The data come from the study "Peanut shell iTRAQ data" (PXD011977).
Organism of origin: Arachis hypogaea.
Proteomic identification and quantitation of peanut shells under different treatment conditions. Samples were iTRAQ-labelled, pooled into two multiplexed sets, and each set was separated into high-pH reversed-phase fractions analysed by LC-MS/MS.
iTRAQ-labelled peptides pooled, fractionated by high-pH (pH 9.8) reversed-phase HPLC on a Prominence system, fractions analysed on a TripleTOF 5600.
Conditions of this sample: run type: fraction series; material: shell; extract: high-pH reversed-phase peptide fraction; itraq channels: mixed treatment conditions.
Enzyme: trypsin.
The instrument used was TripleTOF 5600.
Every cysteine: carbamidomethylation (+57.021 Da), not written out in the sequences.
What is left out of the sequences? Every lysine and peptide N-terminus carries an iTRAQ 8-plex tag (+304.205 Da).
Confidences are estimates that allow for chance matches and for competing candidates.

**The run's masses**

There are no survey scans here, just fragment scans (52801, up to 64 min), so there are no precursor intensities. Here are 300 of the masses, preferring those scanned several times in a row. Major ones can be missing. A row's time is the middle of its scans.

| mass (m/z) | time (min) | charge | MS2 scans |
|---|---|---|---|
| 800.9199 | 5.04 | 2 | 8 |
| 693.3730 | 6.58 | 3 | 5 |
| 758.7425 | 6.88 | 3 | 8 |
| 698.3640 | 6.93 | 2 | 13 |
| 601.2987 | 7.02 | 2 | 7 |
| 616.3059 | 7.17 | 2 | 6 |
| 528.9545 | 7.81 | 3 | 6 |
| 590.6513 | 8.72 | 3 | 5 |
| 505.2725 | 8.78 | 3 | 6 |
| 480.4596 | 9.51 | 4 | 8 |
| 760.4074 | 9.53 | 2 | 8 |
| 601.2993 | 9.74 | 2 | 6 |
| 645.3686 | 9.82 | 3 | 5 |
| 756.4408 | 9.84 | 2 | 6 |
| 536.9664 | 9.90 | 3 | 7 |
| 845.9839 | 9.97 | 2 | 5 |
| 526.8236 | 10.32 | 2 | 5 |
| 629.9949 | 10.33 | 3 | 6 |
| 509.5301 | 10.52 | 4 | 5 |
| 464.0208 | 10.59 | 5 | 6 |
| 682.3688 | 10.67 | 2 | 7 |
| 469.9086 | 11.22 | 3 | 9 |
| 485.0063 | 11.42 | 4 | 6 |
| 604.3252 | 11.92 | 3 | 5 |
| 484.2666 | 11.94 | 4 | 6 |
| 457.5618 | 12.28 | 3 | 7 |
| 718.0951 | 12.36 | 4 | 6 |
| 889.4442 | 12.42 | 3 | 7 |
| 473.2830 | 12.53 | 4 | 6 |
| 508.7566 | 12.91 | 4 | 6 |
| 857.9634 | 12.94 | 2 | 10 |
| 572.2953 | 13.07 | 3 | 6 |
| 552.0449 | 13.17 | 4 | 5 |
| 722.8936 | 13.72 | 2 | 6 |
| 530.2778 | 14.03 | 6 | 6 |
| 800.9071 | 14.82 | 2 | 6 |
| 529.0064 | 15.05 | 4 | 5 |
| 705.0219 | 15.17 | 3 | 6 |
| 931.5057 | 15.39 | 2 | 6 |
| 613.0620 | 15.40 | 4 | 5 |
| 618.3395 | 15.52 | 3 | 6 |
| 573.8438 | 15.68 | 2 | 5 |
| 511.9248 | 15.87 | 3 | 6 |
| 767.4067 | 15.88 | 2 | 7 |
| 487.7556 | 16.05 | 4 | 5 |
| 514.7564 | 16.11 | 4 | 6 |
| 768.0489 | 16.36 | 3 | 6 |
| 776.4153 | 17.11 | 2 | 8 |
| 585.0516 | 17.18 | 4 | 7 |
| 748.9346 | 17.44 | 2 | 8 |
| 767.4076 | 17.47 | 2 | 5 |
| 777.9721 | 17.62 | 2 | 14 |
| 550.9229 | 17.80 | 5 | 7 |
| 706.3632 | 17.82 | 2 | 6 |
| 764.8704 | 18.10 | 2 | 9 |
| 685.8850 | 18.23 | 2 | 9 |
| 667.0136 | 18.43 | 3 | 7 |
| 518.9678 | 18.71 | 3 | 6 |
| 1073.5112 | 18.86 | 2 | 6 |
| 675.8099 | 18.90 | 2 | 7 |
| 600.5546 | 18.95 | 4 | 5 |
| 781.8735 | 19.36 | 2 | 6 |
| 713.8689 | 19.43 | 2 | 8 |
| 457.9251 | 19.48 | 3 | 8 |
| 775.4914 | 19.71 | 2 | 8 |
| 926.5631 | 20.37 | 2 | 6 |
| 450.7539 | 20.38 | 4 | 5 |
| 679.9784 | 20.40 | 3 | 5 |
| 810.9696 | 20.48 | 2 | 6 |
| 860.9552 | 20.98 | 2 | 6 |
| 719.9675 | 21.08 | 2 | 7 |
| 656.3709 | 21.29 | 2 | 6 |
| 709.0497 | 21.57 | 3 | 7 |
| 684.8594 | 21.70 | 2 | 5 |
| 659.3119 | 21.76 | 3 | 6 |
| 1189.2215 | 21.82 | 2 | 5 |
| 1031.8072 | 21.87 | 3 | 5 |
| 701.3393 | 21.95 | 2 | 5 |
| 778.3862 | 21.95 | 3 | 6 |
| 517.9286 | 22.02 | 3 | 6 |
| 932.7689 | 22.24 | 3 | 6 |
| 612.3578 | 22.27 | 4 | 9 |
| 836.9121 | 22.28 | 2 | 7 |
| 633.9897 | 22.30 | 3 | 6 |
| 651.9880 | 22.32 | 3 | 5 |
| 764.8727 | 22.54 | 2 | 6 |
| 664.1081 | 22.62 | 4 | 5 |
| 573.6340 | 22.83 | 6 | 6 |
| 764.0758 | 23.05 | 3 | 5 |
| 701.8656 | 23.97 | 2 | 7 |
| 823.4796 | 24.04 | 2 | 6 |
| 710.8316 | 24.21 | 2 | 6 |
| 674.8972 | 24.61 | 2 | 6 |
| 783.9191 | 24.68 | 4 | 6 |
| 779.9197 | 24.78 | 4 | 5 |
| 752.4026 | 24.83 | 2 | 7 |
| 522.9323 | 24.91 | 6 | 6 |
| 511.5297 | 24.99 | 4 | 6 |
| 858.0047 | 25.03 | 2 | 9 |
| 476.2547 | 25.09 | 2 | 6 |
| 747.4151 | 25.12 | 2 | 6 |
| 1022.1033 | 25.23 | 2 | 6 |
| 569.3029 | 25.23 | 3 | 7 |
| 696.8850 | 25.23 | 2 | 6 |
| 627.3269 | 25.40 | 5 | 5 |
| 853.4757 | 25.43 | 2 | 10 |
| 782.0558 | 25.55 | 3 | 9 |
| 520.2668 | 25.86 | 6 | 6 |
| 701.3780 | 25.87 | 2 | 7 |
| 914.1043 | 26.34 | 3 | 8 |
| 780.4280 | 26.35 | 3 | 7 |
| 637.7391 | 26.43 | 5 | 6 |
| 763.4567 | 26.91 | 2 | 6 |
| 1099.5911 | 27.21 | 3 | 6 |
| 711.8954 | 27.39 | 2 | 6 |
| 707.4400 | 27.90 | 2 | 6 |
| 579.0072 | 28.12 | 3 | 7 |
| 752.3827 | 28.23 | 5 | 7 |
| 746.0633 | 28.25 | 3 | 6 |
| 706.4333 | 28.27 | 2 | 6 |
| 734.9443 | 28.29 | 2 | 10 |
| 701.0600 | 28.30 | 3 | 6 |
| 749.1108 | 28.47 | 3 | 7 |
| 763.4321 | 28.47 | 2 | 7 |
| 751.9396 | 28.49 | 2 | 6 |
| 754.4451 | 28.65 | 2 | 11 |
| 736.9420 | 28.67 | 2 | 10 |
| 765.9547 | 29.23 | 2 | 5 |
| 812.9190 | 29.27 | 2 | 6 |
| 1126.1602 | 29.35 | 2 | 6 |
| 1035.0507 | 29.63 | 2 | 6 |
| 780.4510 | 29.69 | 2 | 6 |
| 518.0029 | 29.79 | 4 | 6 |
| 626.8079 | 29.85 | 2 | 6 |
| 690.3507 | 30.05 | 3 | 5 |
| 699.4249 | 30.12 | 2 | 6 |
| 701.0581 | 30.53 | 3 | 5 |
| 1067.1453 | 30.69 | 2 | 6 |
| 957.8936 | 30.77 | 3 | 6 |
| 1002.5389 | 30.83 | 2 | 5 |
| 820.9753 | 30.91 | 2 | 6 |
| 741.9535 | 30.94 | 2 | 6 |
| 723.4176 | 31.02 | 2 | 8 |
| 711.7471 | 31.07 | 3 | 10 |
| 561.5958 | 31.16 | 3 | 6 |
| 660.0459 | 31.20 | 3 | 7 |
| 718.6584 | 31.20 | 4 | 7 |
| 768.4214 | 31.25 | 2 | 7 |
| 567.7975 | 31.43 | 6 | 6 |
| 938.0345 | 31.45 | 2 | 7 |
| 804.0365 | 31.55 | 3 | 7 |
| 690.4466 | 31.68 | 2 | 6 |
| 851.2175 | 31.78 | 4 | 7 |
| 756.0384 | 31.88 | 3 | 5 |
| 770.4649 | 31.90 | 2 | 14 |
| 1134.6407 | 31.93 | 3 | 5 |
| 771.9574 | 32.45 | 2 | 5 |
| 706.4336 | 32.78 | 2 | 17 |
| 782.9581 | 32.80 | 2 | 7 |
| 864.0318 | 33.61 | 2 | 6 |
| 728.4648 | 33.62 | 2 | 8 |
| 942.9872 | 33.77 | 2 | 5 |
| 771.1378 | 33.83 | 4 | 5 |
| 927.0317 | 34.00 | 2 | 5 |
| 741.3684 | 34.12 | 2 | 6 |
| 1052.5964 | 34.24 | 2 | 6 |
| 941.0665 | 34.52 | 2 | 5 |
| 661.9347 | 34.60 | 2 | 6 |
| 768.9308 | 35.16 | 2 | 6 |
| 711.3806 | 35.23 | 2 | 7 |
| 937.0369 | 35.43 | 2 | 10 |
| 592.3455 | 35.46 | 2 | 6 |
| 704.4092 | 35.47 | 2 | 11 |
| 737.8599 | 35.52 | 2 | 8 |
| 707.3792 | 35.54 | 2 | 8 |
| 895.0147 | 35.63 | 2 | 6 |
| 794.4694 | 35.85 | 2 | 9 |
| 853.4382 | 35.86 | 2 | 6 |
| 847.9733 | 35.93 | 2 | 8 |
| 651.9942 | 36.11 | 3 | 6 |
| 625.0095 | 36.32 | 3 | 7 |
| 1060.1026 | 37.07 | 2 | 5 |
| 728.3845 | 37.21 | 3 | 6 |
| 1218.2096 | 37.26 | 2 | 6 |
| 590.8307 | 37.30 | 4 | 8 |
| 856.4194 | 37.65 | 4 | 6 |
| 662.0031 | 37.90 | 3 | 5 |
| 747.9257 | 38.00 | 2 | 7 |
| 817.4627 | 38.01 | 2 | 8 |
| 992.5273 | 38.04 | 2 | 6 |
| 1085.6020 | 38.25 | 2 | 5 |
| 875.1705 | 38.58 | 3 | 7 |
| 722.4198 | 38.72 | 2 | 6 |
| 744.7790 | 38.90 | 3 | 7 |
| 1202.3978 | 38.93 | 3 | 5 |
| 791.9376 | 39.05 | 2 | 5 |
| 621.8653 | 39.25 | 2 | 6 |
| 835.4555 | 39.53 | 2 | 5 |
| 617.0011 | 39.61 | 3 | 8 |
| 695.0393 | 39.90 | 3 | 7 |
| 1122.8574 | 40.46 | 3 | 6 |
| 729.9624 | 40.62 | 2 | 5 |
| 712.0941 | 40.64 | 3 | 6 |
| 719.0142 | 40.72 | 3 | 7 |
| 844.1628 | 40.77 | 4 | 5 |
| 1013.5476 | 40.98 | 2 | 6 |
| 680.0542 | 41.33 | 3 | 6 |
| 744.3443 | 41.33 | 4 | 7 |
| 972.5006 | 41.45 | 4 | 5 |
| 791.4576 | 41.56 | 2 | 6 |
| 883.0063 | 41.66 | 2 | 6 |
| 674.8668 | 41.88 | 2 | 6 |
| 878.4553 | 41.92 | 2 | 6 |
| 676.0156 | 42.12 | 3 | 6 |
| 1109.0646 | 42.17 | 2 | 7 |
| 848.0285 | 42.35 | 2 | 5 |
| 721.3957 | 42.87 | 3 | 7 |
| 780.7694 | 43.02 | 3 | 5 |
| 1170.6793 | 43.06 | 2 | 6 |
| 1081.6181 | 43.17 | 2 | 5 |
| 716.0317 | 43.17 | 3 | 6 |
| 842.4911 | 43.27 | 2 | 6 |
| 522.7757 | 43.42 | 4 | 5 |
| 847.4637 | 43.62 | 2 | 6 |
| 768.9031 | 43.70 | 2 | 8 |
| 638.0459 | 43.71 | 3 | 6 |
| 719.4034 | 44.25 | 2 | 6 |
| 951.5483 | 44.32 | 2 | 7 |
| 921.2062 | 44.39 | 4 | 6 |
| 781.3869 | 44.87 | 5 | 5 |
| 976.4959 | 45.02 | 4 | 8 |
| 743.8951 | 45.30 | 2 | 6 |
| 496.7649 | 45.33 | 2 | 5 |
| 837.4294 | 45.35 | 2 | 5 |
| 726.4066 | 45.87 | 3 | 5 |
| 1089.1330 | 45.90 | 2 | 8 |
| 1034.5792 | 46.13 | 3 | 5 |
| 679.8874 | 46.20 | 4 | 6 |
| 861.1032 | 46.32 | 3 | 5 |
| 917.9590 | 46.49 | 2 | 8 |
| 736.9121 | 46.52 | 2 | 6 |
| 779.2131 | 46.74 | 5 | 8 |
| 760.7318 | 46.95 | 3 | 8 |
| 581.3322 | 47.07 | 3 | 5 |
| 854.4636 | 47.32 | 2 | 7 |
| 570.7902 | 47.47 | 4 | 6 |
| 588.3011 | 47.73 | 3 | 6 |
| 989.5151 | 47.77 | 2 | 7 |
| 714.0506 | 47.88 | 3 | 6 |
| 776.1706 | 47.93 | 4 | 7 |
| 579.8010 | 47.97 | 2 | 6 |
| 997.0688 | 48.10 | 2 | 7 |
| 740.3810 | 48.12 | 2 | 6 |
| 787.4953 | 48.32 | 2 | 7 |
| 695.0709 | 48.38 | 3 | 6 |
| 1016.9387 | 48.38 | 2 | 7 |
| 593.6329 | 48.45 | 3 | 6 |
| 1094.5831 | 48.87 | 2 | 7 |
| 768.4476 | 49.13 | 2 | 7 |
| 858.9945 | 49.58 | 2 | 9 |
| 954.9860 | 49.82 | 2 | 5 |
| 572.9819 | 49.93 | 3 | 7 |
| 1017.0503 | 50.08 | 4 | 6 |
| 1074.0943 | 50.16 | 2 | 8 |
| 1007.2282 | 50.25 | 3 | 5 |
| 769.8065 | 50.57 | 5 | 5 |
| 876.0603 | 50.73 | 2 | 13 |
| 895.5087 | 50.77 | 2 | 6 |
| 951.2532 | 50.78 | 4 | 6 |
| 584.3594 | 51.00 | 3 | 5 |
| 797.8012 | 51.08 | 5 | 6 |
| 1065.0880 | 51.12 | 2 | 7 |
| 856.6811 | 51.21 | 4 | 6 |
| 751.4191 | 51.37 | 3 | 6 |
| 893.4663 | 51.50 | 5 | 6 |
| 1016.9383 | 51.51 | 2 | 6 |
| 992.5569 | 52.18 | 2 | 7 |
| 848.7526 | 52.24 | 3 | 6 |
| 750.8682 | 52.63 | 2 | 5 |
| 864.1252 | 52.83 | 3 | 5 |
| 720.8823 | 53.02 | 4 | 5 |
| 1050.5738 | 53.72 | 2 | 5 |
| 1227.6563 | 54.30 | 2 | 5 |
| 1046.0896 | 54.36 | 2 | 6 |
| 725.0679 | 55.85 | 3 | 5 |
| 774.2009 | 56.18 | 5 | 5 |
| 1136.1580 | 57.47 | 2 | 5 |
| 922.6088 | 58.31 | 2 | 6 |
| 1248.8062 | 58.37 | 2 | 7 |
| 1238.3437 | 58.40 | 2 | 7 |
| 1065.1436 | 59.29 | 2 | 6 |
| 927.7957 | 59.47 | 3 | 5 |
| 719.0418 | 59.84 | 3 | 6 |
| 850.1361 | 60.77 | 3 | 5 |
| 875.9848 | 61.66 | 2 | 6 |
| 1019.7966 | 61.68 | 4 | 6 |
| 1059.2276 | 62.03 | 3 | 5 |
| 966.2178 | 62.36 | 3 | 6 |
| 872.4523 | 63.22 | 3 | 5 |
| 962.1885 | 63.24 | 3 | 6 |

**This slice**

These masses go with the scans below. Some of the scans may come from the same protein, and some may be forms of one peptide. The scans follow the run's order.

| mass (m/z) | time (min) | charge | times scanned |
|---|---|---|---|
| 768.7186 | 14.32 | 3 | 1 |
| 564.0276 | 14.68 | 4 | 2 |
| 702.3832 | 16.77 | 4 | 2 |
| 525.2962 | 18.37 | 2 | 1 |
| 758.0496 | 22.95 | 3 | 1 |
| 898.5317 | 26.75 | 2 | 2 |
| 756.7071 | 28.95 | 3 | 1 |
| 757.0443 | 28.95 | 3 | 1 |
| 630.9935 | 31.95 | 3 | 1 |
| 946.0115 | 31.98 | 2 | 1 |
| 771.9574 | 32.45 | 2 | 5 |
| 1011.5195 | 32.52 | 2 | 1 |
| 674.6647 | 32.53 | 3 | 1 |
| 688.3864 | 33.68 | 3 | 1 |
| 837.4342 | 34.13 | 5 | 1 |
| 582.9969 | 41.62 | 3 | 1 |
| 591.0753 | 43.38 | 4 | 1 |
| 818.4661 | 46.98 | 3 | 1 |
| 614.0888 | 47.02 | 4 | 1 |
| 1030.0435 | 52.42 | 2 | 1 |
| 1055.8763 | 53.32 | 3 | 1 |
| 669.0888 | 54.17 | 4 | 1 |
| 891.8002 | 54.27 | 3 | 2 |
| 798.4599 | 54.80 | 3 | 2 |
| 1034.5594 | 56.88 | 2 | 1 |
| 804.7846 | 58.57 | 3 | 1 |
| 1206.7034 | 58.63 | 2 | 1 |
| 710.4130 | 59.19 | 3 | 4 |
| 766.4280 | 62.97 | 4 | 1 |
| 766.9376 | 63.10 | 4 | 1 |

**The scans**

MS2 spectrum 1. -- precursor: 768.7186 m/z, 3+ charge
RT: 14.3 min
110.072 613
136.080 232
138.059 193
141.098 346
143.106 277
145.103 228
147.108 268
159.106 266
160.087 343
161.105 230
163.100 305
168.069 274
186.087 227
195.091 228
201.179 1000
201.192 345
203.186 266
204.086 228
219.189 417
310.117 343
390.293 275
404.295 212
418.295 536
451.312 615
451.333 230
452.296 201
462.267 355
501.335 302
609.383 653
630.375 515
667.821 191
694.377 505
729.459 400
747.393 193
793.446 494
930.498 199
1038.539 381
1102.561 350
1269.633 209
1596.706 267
ID: LM[Oxidation]EVHGDYSEDVGTK
Confidence: high, 99%
Alternatives: none
Protein: Small ribosomal subunit protein eS1 (Ahy_A05g024953, A0A444Z7M9)
Labelled peaks:
m/z 609.383: y3
m/z 451.312: y1
m/z 110.072: imm(H)
m/z 418.295: b1
m/z 630.375: b3-CH4SO
m/z 694.377: b3
m/z 793.446: b4
m/z 1102.561: b7
m/z 501.335: b2-CH4SO
m/z 1596.706: b11
m/z 930.498: b5
m/z 747.393: precursor-CH4SO^3
m/z 667.821: b9-H2O^2

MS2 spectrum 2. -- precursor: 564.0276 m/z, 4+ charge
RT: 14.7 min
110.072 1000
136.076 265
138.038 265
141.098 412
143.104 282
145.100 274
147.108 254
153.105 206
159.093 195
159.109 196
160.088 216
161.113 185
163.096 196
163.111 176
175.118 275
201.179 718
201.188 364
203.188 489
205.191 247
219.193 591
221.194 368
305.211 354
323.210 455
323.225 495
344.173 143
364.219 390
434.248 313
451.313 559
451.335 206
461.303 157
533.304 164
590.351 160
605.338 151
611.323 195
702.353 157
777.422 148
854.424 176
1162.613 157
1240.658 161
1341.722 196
ID: ANSSTSSTSSTSQNASK
Confidence: low, 60%
Alternatives: anything else (low, 40%)
Protein: Ubiquitin-like protease family profile domain-containing protein (Ahy_B03g062807, A0A444ZVG6), if the peptide is right
Labelled peaks:
m/z 451.313: y1
m/z 305.211: cleaved tag

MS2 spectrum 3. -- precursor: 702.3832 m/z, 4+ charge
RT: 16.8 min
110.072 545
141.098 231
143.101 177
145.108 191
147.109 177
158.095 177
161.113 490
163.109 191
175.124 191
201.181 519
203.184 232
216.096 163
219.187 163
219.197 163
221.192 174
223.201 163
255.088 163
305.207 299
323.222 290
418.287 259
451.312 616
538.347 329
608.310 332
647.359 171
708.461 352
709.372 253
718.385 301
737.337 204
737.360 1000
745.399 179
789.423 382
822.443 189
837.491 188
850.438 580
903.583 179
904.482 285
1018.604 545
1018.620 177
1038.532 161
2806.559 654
ID: not identified

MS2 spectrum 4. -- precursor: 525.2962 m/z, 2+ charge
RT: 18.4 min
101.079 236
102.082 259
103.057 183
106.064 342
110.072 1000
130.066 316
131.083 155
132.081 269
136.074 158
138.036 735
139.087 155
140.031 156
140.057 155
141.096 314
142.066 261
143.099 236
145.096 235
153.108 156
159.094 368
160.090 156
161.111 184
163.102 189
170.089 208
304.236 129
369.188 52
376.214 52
ID: unassigned

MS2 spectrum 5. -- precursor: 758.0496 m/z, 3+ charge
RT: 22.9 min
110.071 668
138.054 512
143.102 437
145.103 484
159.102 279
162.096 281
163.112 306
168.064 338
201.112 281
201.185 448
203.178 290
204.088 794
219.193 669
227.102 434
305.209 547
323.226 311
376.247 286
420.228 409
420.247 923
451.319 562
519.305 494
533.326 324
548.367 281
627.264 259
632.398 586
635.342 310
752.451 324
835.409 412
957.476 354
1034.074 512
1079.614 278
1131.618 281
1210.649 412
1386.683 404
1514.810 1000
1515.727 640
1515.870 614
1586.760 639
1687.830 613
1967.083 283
ID: VDRPADEPMAEATPEIVGA
Confidence: fairly high, 90%
Alternatives: none
Protein: Small ribosomal subunit protein eS1 (Ahy_A05g024953, A0A444Z7M9)
Labelled peaks:
m/z 1515.727: b11
m/z 1586.760: b12
m/z 305.209: cleaved tag
m/z 519.305: b2
m/z 835.409: b13-H2O^2
m/z 1386.683: b10
m/z 957.476: y10

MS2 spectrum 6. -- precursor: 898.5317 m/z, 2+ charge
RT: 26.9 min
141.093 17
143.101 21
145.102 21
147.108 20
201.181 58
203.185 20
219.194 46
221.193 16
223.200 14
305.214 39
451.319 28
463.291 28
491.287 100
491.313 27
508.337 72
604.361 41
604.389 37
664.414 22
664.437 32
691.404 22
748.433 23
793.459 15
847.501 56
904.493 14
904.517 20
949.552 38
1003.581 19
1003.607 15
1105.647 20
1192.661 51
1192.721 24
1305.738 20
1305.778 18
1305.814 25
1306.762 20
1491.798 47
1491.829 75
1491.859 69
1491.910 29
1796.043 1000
ID: WISGVGVEGVGK
Confidence: high, 99%
Alternatives: none
Protein: Ribulose bisphosphate carboxylase/oxygenase activase, chloroplastic (Ahy_A03g011375, A0A445DQJ5)
Labelled peaks:
m/z 1796.043: precursor
m/z 491.287: b1
m/z 508.337: y2
m/z 847.501: b5
m/z 1192.661: y10
m/z 604.361: b2
m/z 305.214: cleaved tag
m/z 949.552: y7
m/z 664.437: y4
m/z 451.319: y1
m/z 463.291: a1
m/z 491.313: y2-NH3
m/z 748.433: b4
m/z 691.404: b3
m/z 1105.647: y9
m/z 904.517: b6
m/z 1003.581: b7
m/z 1305.778: y11
m/z 793.459: y5

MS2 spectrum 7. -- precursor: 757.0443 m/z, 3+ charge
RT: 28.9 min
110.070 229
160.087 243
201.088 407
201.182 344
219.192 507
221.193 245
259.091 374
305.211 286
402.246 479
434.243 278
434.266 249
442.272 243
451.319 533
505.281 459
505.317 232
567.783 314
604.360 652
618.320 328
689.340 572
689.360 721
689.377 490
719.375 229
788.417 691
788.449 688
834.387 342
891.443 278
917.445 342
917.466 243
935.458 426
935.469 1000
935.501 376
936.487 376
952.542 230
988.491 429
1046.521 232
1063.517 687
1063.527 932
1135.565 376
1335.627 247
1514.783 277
ID: EAVDDTAGAAEFVATN[Deamidated]NLR
Confidence: high, 98%
Alternatives: none
Protein: Arogenate dehydratase (Ahy_B03g068622, A0A445AAH7)
Labelled peaks:
m/z 689.360: y6
m/z 788.417: y7
m/z 1063.517: b8
m/z 604.360: b3
m/z 402.246: y3
m/z 988.491: b7-H2O
m/z 935.458: b6
m/z 935.501: y8
m/z 1135.565: y10
m/z 917.445: b6-H2O
m/z 618.320: y5
m/z 305.211: cleaved tag
m/z 1046.521: y9-H2O
m/z 719.375: b4

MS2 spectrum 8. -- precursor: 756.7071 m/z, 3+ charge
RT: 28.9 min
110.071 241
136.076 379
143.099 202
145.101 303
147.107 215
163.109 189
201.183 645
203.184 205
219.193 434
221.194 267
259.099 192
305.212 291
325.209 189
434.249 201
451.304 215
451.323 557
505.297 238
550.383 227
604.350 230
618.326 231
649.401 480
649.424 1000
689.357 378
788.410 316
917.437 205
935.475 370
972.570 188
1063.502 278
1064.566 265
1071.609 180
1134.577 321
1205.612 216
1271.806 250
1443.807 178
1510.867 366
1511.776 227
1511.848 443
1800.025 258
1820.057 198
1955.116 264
Compared with scan 7, the neutral mass is about 1.01 Da lighter. Recurring here: scan 7's b3, b6 and b8.
ID: EAVDDTAGAAEFVATNNLR
Confidence: fairly high, 90%
Alternatives: none
Protein: Arogenate dehydratase (Ahy_B03g068622, A0A445AAH7)
Labelled peaks:
m/z 935.475: b6
m/z 1134.577: b9
m/z 1063.502: b8
m/z 505.297: b2
m/z 604.350: b3
m/z 1205.612: b10
m/z 917.437: b6-H2O
m/z 434.249: b1

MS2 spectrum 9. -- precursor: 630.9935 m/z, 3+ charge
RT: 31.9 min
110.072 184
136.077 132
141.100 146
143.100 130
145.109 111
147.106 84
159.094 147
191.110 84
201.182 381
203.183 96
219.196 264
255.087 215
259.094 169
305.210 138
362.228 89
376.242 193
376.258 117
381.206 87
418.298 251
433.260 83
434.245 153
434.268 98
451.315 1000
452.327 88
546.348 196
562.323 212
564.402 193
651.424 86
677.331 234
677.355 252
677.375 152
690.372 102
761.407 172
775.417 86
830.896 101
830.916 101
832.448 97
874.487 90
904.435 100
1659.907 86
ID: EQQALLELEDTAAR
Confidence: fairly high, 90%
Alternatives: none
Protein: Lon N-terminal domain-containing protein (Ahy_A07g034560, A0A445CC62)
Labelled peaks:
m/z 761.407: b4
m/z 305.210: cleaved tag
m/z 690.372: b3
m/z 904.435: y8
m/z 874.487: b5

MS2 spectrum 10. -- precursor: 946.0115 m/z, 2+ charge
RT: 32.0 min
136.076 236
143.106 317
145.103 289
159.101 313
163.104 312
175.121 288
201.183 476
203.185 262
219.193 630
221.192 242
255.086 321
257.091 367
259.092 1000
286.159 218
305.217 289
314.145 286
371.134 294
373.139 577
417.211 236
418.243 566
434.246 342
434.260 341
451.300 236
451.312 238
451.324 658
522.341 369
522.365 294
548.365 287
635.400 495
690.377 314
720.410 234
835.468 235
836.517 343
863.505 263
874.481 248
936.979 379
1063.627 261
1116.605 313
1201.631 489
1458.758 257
ID: EQQALLELEDTAAR
Confidence: fairly high, 90%
Alternatives: none
Protein: Lon N-terminal domain-containing protein (Ahy_A07g034560, A0A445CC62)
Labelled peaks:
m/z 418.243: y4
m/z 1201.631: y11
m/z 434.260: b1
m/z 690.377: b3
m/z 1116.605: b7
m/z 305.217: cleaved tag
m/z 175.121: y1
m/z 874.481: b5

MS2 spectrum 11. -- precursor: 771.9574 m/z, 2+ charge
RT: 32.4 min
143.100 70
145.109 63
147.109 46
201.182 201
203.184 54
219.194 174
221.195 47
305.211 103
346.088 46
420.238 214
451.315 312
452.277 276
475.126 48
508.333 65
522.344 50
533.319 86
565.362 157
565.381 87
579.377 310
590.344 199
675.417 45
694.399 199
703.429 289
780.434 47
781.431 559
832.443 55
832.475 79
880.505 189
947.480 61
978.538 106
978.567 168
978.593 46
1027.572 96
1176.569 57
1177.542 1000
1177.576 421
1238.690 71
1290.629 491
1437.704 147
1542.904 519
ID: FIPEMIGK
Confidence: fairly high, 90%
Alternatives: none
Protein: Small ribosomal subunit protein eS1 (Ahy_A05g024953, A0A444Z7M9)
Labelled peaks:
m/z 1542.904: precursor
m/z 451.315: y1
m/z 452.277: b1
m/z 978.567: y6
m/z 565.362: b2
m/z 305.211: cleaved tag
m/z 508.333: y2

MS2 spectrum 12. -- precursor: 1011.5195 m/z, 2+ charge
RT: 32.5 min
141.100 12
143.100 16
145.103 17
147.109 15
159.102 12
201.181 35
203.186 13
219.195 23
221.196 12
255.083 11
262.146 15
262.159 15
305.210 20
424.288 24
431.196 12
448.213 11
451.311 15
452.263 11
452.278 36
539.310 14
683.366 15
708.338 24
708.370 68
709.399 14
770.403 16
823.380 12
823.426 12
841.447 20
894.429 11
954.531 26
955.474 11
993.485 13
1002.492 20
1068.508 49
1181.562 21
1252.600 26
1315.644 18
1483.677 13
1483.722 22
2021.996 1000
ID: FSGSSAISSADLFGESR
Confidence: high, 99%
Alternatives: none
Protein: Arf-GAP domain-containing protein (Ahy_A01g004093, A0A445EVC7)
Labelled peaks:
m/z 2021.996: precursor
m/z 708.370: y6
m/z 1068.508: y10
m/z 452.278: b1
m/z 954.531: b7
m/z 1252.600: y12
m/z 424.288: a1
m/z 1483.722: y15
m/z 1181.562: y11
m/z 305.210: cleaved tag
m/z 1002.492: precursor-H2O^2
m/z 841.447: b6
m/z 770.403: b5
m/z 683.366: b4
m/z 539.310: b2
m/z 823.380: y7
m/z 823.426: b6-H2O
m/z 431.196: y4-NH3
m/z 448.213: y4
m/z 894.429: y8

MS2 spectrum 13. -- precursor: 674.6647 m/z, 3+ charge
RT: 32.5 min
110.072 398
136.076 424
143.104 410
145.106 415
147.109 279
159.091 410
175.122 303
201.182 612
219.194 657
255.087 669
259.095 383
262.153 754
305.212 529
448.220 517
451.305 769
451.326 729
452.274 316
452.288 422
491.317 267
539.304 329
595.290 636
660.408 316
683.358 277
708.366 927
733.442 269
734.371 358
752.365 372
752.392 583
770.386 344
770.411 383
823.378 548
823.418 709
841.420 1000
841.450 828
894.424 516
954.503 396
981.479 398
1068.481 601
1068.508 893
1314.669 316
Same neutral mass as scan 12, in a different charge state and at about the same time. Shared peaks include that scan's b4, b5, b6, y4, y6, y7, y8 and y10.
ID: FSGSSAISSADLFGESR
Confidence: high, 99%
Alternatives: none
Protein: Arf-GAP domain-containing protein (Ahy_A01g004093, A0A445EVC7)
Labelled peaks:
m/z 708.366: y6
m/z 1068.508: y10
m/z 841.450: b6
m/z 262.153: y2
m/z 823.418: b6-H2O
m/z 595.290: y5
m/z 752.392: b5-H2O
m/z 823.378: y7
m/z 448.220: y4
m/z 894.424: y8
m/z 452.288: b1
m/z 981.479: y9
m/z 954.503: b7
m/z 770.386: b5
m/z 539.304: b2
m/z 1314.669: b11
m/z 175.122: y1
m/z 683.358: b4

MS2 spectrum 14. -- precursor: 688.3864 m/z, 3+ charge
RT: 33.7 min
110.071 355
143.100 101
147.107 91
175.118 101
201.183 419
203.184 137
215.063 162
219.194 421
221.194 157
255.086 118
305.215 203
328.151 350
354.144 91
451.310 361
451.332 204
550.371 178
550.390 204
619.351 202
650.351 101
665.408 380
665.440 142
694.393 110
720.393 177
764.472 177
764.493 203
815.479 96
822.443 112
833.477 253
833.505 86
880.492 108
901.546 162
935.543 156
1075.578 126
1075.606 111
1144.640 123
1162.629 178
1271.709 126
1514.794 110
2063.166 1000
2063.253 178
ID: WQTLIESHVDVK
Confidence: high, 99%
Alternatives: none
Protein: Small ribosomal subunit protein eS1 (Ahy_A05g024953, A0A444Z7M9)
Labelled peaks:
m/z 2063.166: precursor
m/z 665.408: y3
m/z 451.310: y1
m/z 110.071: imm(H)
m/z 833.477: b4
m/z 550.390: y2
m/z 619.351: b2
m/z 1162.629: b7
m/z 720.393: b3
m/z 764.472: y4
m/z 901.546: y5
m/z 1144.640: b7-H2O
m/z 1075.606: b6
m/z 650.351: b8^2
m/z 815.479: b4-H2O

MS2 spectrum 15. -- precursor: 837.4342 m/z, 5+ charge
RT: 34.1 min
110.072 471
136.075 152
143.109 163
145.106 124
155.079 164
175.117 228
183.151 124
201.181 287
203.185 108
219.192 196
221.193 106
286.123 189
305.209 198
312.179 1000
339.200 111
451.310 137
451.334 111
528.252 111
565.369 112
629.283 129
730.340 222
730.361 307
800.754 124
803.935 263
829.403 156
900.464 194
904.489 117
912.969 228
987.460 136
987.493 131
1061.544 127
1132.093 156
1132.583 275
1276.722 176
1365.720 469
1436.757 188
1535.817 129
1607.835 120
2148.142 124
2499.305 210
ID: TYVTERPVN[Deamidated]AVAMSPLLDHVVIGGGQDASAVTTTDHR
Confidence: fairly high, 85%
Alternatives: anything else (very low, 15%)
Protein: Eukaryotic translation initiation factor 3 subunit I (Ahy_B03g061977, A0A444ZSN4)
Labelled peaks:
m/z 312.179: y2
m/z 110.072: imm(H)
m/z 1365.720: b9
m/z 803.935: b12^2
m/z 175.117: y1
m/z 912.969: b14^2
m/z 730.340: y6
m/z 2499.305: b20
m/z 305.209: cleaved tag
m/z 900.464: y8
m/z 1436.757: b10
m/z 829.403: y7
m/z 1132.093: b18^2
m/z 136.075: imm(Y)
m/z 987.493: y9
m/z 1535.817: b11
m/z 629.283: y5
m/z 800.754: b19^3
m/z 2148.142: b17
m/z 904.489: b22^3
m/z 528.252: y4

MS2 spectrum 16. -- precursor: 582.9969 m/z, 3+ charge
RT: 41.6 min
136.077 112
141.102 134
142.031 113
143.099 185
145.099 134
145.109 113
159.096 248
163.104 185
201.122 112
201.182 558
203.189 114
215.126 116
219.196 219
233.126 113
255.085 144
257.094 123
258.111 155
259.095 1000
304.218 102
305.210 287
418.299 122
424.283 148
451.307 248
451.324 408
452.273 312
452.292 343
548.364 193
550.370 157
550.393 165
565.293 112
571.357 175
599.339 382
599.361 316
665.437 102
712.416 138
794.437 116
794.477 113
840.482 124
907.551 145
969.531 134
ID: FFLQELDVK
Confidence: high, 99%
Alternatives: none
Protein: NADPH-dependent 1-acyldihydroxyacetone phosphate reductase (Ahy_A10g050149, A0A445B8Q0)
Labelled peaks:
m/z 451.324: y1
m/z 599.339: b2
m/z 452.273: b1
m/z 305.210: cleaved tag
m/z 571.357: a2
m/z 550.393: y2
m/z 424.283: a1
m/z 907.551: y5
m/z 969.531: b5
m/z 840.482: b4

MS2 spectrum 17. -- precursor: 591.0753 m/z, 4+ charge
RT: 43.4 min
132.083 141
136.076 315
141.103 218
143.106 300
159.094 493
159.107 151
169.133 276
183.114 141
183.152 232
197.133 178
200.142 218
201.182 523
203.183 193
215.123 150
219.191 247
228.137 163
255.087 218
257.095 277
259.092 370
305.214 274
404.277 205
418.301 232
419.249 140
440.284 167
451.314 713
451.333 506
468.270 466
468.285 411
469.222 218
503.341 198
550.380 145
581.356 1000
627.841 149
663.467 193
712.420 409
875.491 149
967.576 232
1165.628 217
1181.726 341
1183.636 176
ID: YIPIEEIPVQYGGFK
Confidence: fairly high, 90%
Alternatives: none
Protein: CRAL-TRIO domain-containing protein (Ahy_Scaffold6g107929, A0A444WPQ8)
Labelled peaks:
m/z 581.356: b2
m/z 451.314: y1
m/z 468.270: b1
m/z 712.420: y4
m/z 136.076: imm(Y)
m/z 469.222: int. PIEE
m/z 440.284: a1
m/z 875.491: y5

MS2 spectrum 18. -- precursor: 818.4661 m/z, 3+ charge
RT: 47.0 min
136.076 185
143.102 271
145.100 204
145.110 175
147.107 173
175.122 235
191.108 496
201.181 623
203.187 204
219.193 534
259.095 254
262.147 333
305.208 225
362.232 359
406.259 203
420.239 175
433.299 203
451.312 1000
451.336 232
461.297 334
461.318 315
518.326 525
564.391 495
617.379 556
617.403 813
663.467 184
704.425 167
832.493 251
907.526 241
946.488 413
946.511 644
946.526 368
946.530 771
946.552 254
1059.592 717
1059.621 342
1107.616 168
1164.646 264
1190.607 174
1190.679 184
ID: GVGVSQNIMVGSLEDVLK
Confidence: high, 99%
Alternatives: none
Protein: Protein TIC 22, chloroplastic (Ahy_A07g034235, A0A445CB82)
Labelled peaks:
m/z 451.312: y1
m/z 617.403: b4
m/z 518.326: b3
m/z 564.391: y2
m/z 946.526: b7
m/z 362.232: b1
m/z 1059.621: b8
m/z 461.297: b2
m/z 832.493: b6
m/z 907.526: y5
m/z 663.467: y3
m/z 704.425: b5

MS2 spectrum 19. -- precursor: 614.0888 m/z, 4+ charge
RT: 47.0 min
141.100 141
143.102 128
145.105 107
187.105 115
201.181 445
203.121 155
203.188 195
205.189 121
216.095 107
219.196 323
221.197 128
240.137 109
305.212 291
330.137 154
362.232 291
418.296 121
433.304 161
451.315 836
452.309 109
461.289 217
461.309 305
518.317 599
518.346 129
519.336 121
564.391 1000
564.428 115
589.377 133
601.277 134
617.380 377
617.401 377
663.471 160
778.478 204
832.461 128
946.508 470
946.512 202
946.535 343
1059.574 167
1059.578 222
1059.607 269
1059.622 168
The same neutral mass as scan 18, at another charge and at about the same time. The peaks in common include that scan's b2, b3, b4, b7, b8, y1, y2 and y3.
ID: GVGVSQNIMVGSLEDVLK
Confidence: high, 99%
Alternatives: none
Protein: Protein TIC 22, chloroplastic (Ahy_A07g034235, A0A445CB82)
Labelled peaks:
m/z 564.391: y2
m/z 451.315: y1
m/z 518.317: b3
m/z 617.401: b4
m/z 946.535: b7
m/z 461.309: b2
m/z 305.212: cleaved tag
m/z 362.232: b1
m/z 1059.607: b8
m/z 433.304: a2
m/z 663.471: y3
m/z 330.137: int. SQN
m/z 187.105: int. VS

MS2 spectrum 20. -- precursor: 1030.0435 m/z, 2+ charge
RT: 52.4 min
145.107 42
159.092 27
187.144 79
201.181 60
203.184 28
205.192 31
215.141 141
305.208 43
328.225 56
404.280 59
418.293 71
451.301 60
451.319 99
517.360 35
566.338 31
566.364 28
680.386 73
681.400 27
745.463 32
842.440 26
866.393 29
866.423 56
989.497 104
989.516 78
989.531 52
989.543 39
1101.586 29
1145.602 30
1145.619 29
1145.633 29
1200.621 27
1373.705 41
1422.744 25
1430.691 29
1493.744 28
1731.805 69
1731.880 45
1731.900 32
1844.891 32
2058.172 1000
ID: LAGFNAFGGPADAN[Deamidated]K
Confidence: very low, 35%
Alternatives: INESFRAPCNDK (very low, 25%); anything else (low, 40%)
The evidence is split between these peptides.
Protein: Phosphoglycolate phosphatase (Ahy_A04g021029, A0A445DJ24), if the peptide is right
Labelled peaks (top candidate):
m/z 451.319: y1
m/z 418.293: b1
m/z 305.208: cleaved tag
m/z 566.338: y2
m/z 1493.744: b13
m/z 1422.744: b12

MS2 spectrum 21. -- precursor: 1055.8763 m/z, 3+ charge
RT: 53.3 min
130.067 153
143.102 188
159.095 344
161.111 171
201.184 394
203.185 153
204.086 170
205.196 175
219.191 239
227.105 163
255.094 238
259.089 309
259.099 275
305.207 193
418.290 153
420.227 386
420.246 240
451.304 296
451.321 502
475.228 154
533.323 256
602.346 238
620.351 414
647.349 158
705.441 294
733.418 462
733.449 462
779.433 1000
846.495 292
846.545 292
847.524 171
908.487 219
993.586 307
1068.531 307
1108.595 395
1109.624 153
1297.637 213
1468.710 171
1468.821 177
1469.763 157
ID: DLSLLFDTGSDLTWTQCEPCAK
Confidence: fairly high, 90%
Alternatives: none
Protein: Peptidase A1 domain-containing protein (Ahy_A01g004687, A0A445EWU3)
Labelled peaks:
m/z 779.433: y4
m/z 451.321: y1
m/z 733.449: b4
m/z 620.351: b3
m/z 159.095: imm(W)
m/z 1068.531: y6
m/z 993.586: b6
m/z 846.545: b5
m/z 533.323: b2
m/z 420.246: b1
m/z 602.346: b3-H2O
m/z 908.487: y5
m/z 1297.637: y8

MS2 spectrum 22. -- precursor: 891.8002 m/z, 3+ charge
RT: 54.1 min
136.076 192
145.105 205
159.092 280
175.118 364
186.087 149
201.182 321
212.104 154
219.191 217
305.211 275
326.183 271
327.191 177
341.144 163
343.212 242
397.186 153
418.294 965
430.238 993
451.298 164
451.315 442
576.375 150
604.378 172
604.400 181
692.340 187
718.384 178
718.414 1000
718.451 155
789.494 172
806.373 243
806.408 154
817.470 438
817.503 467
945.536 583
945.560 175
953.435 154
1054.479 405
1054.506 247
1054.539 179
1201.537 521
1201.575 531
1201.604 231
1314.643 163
ID: LWNVQTGQQLFTFNFDSPAR
Confidence: high, 99%
Alternatives: none
Protein: Eukaryotic translation initiation factor 3 subunit I (Ahy_B03g061977, A0A444ZSN4)
Labelled peaks:
m/z 718.414: b3
m/z 430.238: y4
m/z 418.294: b1
m/z 945.536: b5
m/z 1201.575: y10
m/z 817.503: b4
m/z 175.118: y1
m/z 159.092: imm(W)
m/z 305.211: cleaved tag
m/z 326.183: y3-NH3
m/z 1054.506: y9
m/z 806.373: y7
m/z 343.212: y3
m/z 692.340: y6
m/z 604.378: b2
m/z 789.494: a4
m/z 1314.643: y11
m/z 953.435: y8
m/z 576.375: a2
m/z 186.087: int. GQ

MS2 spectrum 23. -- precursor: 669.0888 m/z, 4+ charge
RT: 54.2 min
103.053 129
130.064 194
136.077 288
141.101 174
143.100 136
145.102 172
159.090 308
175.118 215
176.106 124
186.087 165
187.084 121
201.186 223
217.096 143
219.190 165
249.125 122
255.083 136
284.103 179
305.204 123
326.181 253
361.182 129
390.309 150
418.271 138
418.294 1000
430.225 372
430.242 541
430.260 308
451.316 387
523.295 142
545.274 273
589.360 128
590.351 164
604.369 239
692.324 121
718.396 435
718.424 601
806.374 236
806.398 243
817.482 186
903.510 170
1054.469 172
Same neutral mass as scan 22, in a different charge state and at about the same time. Shared peaks include that scan's b1, b2, b3, y1, y4, y6 and y7.
ID: LWNVQTGQQLFTFNFDSPAR
Confidence: fairly high, 90%
Alternatives: none
Protein: Eukaryotic translation initiation factor 3 subunit I (Ahy_B03g061977, A0A444ZSN4)
Labelled peaks:
m/z 418.294: b1
m/z 718.424: b3
m/z 430.242: y4
m/z 159.090: imm(W)
m/z 545.274: y5
m/z 326.181: y3-NH3
m/z 604.369: b2
m/z 806.374: y7
m/z 175.118: y1
m/z 817.482: b4
m/z 1054.469: y9
m/z 186.087: int. GQ
m/z 390.309: a1
m/z 692.324: y6

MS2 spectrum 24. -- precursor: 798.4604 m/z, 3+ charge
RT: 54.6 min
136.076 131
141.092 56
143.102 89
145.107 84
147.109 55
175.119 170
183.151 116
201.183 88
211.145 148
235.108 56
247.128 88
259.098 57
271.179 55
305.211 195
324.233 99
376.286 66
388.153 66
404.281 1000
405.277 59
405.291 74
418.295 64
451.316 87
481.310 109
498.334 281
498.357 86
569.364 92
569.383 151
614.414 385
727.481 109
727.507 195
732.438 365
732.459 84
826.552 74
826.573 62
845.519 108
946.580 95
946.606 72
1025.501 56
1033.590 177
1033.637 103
ID: VPIIVTGNDFSTLYAPLIR
Confidence: high, 99%
Alternatives: none
Protein: Ribulose bisphosphate carboxylase/oxygenase activase, chloroplastic (Ahy_A03g011375, A0A445DQJ5)
Labelled peaks:
m/z 404.281: b1
m/z 614.414: b3
m/z 732.438: y6
m/z 498.334: y4
m/z 727.507: b4
m/z 305.211: cleaved tag
m/z 1033.590: y9
m/z 175.119: y1
m/z 569.383: y5
m/z 211.145: int. PI
m/z 136.076: imm(Y)
m/z 481.310: y4-NH3
m/z 845.519: y7
m/z 946.580: y8
m/z 376.286: a1
m/z 826.573: b5
m/z 235.108: int. FS
m/z 271.179: y2-NH3

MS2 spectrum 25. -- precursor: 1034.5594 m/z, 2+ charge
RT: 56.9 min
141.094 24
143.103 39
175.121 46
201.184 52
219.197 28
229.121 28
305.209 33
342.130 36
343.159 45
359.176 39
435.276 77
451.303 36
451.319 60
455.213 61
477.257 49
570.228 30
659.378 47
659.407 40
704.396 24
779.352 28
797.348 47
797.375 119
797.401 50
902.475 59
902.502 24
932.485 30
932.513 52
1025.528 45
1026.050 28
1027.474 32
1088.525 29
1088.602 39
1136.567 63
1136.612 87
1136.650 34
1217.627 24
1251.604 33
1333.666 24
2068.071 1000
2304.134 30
ID: GDNLIDGVSETLDFLR
Confidence: fairly high, 90%
Alternatives: none
Protein: Phosphoglycolate phosphatase (Ahy_A04g021029, A0A445DJ24)
Labelled peaks:
m/z 1136.612: y10
m/z 435.276: y3
m/z 932.513: b6
m/z 175.121: y1
m/z 1088.602: b8
m/z 1026.050: precursor-NH3^2
m/z 704.396: b4

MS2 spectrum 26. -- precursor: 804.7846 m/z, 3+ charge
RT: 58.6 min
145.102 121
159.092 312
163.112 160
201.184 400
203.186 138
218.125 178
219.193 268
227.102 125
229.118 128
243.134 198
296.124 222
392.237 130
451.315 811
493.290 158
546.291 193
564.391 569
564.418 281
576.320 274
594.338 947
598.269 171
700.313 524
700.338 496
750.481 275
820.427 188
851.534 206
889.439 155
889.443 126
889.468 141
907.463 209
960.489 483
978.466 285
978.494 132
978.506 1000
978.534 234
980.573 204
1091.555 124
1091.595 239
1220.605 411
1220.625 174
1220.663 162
ID: STTPESAIEIVETWLK
Confidence: high, 99%
Alternatives: none
Protein: Cupin type-2 domain-containing protein (Ahy_A06g027487, A0A445CNY5)
Labelled peaks:
m/z 978.506: b7
m/z 594.338: b3
m/z 451.315: y1
m/z 564.391: y2
m/z 960.489: b7-H2O
m/z 159.092: imm(W)
m/z 750.481: y3
m/z 576.320: b3-H2O
m/z 1091.595: b8
m/z 907.463: b6
m/z 851.534: y4
m/z 980.573: y5
m/z 243.134: int. IE
m/z 820.427: b5
m/z 1220.625: b9
m/z 493.290: b2
m/z 889.468: b6-H2O
m/z 229.118: int. VE
m/z 227.102: int. PE

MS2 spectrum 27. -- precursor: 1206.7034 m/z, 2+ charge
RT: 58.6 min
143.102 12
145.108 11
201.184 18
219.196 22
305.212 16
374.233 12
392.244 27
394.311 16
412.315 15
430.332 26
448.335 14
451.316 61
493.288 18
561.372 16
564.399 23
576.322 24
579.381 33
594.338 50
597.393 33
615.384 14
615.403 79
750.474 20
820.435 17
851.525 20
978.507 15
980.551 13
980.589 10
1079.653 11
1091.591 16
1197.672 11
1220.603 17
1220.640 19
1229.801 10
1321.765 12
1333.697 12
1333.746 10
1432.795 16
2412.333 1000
The same neutral mass as scan 26, at another charge and at about the same time. The peaks in common include that scan's b7, b8, b9, y1, y2, y3, y4 and y5.
ID: STTPESAIEIVETWLK
Confidence: high, 99%
Alternatives: none
Protein: Cupin type-2 domain-containing protein (Ahy_A06g027487, A0A445CNY5)
Labelled peaks:
m/z 2412.333: precursor
m/z 451.316: y1
m/z 594.338: b3
m/z 392.244: b1
m/z 576.322: b3-H2O
m/z 564.399: y2
m/z 851.525: y4
m/z 750.474: y3
m/z 1220.640: b9
m/z 493.288: b2
m/z 820.435: b5
m/z 1091.591: b8
m/z 1432.795: b11
m/z 305.212: cleaved tag
m/z 978.507: b7
m/z 1333.697: b10
m/z 1321.765: y8
m/z 1197.672: precursor-H2O^2
m/z 1079.653: y6
m/z 980.589: y5

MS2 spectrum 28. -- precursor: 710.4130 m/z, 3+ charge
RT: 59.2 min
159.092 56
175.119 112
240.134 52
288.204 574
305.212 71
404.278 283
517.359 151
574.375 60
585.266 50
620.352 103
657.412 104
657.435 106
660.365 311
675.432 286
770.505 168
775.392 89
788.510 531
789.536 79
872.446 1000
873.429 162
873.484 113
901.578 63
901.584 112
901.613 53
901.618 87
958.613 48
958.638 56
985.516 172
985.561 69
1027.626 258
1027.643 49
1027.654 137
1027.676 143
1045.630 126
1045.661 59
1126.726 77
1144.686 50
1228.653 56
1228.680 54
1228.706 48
ID: VIGTLLGSVLPDGTVDIR
Confidence: high, 99%
Alternatives: none
Protein: Eukaryotic translation initiation factor 3 subunit F (Ahy_A10g049714, A0A444X2Q0)
Labelled peaks:
m/z 872.446: y8
m/z 288.204: y2
m/z 788.510: b5
m/z 660.365: y6
m/z 675.432: b4
m/z 404.278: b1
m/z 985.516: y9
m/z 770.505: b5-H2O
m/z 517.359: b2
m/z 175.119: y1
m/z 657.435: b4-H2O
m/z 775.392: y7
m/z 1126.726: b9-H2O
m/z 305.212: cleaved tag
m/z 1045.661: b8
m/z 1228.653: y12
m/z 901.613: b6
m/z 1027.643: b8-H2O
m/z 958.613: b7

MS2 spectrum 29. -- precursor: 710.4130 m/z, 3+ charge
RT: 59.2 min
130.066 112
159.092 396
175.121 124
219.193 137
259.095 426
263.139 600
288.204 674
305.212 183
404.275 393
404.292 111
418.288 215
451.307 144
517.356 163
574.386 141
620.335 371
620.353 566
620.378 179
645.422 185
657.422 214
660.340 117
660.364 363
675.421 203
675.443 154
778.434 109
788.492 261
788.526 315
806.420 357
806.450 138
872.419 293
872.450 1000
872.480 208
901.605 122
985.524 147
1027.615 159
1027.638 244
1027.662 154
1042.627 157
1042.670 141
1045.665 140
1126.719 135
The same precursor as scan 28 and at about the same time. Recurring here: scan 28's b5, b6, b8, y1, y2, y6, y8 and y9.
ID: VIGTLLGSVLPDGTVDIR
Confidence: high, 99%
Alternatives: none
Protein: Eukaryotic translation initiation factor 3 subunit F (Ahy_A10g049714, A0A444X2Q0)
Labelled peaks:
m/z 872.450: y8
m/z 288.204: y2
m/z 404.275: b1
m/z 660.364: y6
m/z 788.526: b5
m/z 1027.638: b8-H2O
m/z 657.422: b4-H2O
m/z 305.212: cleaved tag
m/z 517.356: b2
m/z 675.443: b4
m/z 985.524: y9
m/z 574.386: b3
m/z 1045.665: b8
m/z 1126.719: b9-H2O
m/z 175.121: y1
m/z 901.605: b6
m/z 778.434: y15^2

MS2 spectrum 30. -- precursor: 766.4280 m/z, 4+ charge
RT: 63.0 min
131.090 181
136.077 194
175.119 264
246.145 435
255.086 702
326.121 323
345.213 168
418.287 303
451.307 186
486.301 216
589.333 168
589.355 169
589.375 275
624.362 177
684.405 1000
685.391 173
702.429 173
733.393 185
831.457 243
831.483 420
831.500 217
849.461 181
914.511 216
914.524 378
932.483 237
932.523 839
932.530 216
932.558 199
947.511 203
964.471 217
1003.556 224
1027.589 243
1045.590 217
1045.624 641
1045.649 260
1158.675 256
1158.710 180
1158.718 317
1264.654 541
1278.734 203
ID: IGNIETLLIGSAAGAISSSATFPLEVAR
Confidence: fairly high, 90%
Alternatives: none
Protein: Adenine nucleotide transporter (Ahy_A06g030402, A0A445CW57)
Labelled peaks:
m/z 684.405: y6
m/z 932.523: y8
m/z 1045.624: b7
m/z 1264.654: y12
m/z 831.483: b5
m/z 914.524: b6-H2O
m/z 175.119: y1
m/z 1027.589: b7-H2O
m/z 1003.556: y9
m/z 932.530: b6
m/z 914.511: y8-H2O
m/z 1158.710: b8
m/z 589.355: b3

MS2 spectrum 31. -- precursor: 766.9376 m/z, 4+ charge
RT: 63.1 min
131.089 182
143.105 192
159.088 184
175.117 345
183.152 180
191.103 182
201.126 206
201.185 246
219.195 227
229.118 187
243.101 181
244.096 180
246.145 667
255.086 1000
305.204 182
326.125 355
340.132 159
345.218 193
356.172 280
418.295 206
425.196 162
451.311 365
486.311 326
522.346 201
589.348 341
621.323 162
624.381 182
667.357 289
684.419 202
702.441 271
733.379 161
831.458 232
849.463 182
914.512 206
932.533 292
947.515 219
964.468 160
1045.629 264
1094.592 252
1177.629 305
ID: IGNIETLLIGSAAGAISSSATFPLEVAR picked at isotope +2
Confidence: fairly high, 90%
Alternatives: none
Protein: Adenine nucleotide transporter (Ahy_A06g030402, A0A445CW57)
Labelled peaks:
m/z 175.117: y1
m/z 1177.629: y11
m/z 932.533: b6
m/z 702.441: b4
m/z 1045.629: b7
m/z 831.458: y7
m/z 914.512: b6-H2O
m/z 418.295: b1
m/z 345.218: y3

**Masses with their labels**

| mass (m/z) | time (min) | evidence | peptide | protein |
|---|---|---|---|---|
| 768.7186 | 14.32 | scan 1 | LM[Oxidation]EVHGDYSEDVGTK | Small ribosomal subunit protein eS1 (A0A444Z7M9) |
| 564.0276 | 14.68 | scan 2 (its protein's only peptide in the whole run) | ANSSTSSTSSTSQNASK (uncertain) | Ubiquitin-like protease family profile domain-containing protein (A0A444ZVG6), if the peptide is right (rests on one peptide) |
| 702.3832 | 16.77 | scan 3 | not assigned | - |
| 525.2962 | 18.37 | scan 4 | not assigned | - |
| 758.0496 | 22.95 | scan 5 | VDRPADEPMAEATPEIVGA | Small ribosomal subunit protein eS1 (A0A444Z7M9) |
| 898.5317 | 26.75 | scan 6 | WISGVGVEGVGK | Ribulose bisphosphate carboxylase/oxygenase activase, chloroplastic (A0A445DQJ5) |
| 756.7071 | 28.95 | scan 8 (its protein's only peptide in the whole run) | EAVDDTAGAAEFVATNNLR | Arogenate dehydratase (A0A445AAH7) (rests on one peptide) |
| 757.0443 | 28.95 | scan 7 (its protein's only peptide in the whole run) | EAVDDTAGAAEFVATN[Deamidated]NLR | Arogenate dehydratase (A0A445AAH7) (rests on one peptide) |
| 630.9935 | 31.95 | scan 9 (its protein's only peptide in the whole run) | EQQALLELEDTAAR | Lon N-terminal domain-containing protein (A0A445CC62) (rests on one peptide) |
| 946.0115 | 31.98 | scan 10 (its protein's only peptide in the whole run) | EQQALLELEDTAAR | Lon N-terminal domain-containing protein (A0A445CC62) (rests on one peptide) |
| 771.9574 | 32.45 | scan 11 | FIPEMIGK | Small ribosomal subunit protein eS1 (A0A444Z7M9) |
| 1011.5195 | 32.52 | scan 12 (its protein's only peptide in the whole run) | FSGSSAISSADLFGESR | Arf-GAP domain-containing protein (A0A445EVC7) (rests on one peptide) |
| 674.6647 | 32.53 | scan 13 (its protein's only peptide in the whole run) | FSGSSAISSADLFGESR | Arf-GAP domain-containing protein (A0A445EVC7) (rests on one peptide) |
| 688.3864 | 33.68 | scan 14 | WQTLIESHVDVK | Small ribosomal subunit protein eS1 (A0A444Z7M9) |
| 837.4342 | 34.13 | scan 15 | TYVTERPVN[Deamidated]AVAMSPLLDHVVIGGGQDASAVTTTDHR | Eukaryotic translation initiation factor 3 subunit I (A0A444ZSN4) |
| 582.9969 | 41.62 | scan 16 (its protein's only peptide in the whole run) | FFLQELDVK | NADPH-dependent 1-acyldihydroxyacetone phosphate reductase (A0A445B8Q0) (rests on one peptide) |
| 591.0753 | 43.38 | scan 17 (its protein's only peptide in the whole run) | YIPIEEIPVQYGGFK | CRAL-TRIO domain-containing protein (A0A444WPQ8) (rests on one peptide) |
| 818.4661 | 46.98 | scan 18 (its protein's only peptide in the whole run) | GVGVSQNIMVGSLEDVLK | Protein TIC 22, chloroplastic (A0A445CB82) (rests on one peptide) |
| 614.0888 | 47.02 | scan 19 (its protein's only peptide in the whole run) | GVGVSQNIMVGSLEDVLK | Protein TIC 22, chloroplastic (A0A445CB82) (rests on one peptide) |
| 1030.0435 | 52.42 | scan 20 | LAGFNAFGGPADAN[Deamidated]K (only a guess) | Phosphoglycolate phosphatase (A0A445DJ24), if the peptide is right |
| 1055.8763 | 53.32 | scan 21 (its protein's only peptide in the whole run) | DLSLLFDTGSDLTWTQCEPCAK | Peptidase A1 domain-containing protein (A0A445EWU3) (rests on one peptide) |
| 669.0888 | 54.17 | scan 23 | LWNVQTGQQLFTFNFDSPAR | Eukaryotic translation initiation factor 3 subunit I (A0A444ZSN4) |
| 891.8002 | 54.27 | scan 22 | LWNVQTGQQLFTFNFDSPAR | Eukaryotic translation initiation factor 3 subunit I (A0A444ZSN4) |
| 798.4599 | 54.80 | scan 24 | VPIIVTGNDFSTLYAPLIR | Ribulose bisphosphate carboxylase/oxygenase activase, chloroplastic (A0A445DQJ5) |
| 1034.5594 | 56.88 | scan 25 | GDNLIDGVSETLDFLR | Phosphoglycolate phosphatase (A0A445DJ24) |
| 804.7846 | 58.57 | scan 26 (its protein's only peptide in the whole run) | STTPESAIEIVETWLK | Cupin type-2 domain-containing protein (A0A445CNY5) (rests on one peptide) |
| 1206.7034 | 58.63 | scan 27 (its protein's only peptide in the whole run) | STTPESAIEIVETWLK | Cupin type-2 domain-containing protein (A0A445CNY5) (rests on one peptide) |
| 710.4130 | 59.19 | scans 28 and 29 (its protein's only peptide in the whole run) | VIGTLLGSVLPDGTVDIR | Eukaryotic translation initiation factor 3 subunit F (A0A444X2Q0) (rests on one peptide) |
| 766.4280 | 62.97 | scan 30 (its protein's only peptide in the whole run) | IGNIETLLIGSAAGAISSSATFPLEVAR | Adenine nucleotide transporter (A0A445CW57) (rests on one peptide) |
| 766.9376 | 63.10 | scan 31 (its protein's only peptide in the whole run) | IGNIETLLIGSAAGAISSSATFPLEVAR picked at isotope +2 | Adenine nucleotide transporter (A0A445CW57) (rests on one peptide) |

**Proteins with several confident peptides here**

- Scans 1, 5, 11 and 14: 4 peptides of Small ribosomal subunit protein eS1 (Ahy_A05g024953, A0A444Z7M9). These scans cover residues 117-128, 188-195 and 228-261 of its 261 residues.
- Scans 6 and 24: 2 peptides of Ribulose bisphosphate carboxylase/oxygenase activase, chloroplastic (Ahy_A03g011375, A0A445DQJ5). These scans cover residues 341-359 and 423-434 of its 503 residues.
- Scans 15, 22 and 23: 2 peptides of Eukaryotic translation initiation factor 3 subunit I (Ahy_B03g061977, A0A444ZSN4). These scans cover residues 78-97 and 228-264 of its 432 residues.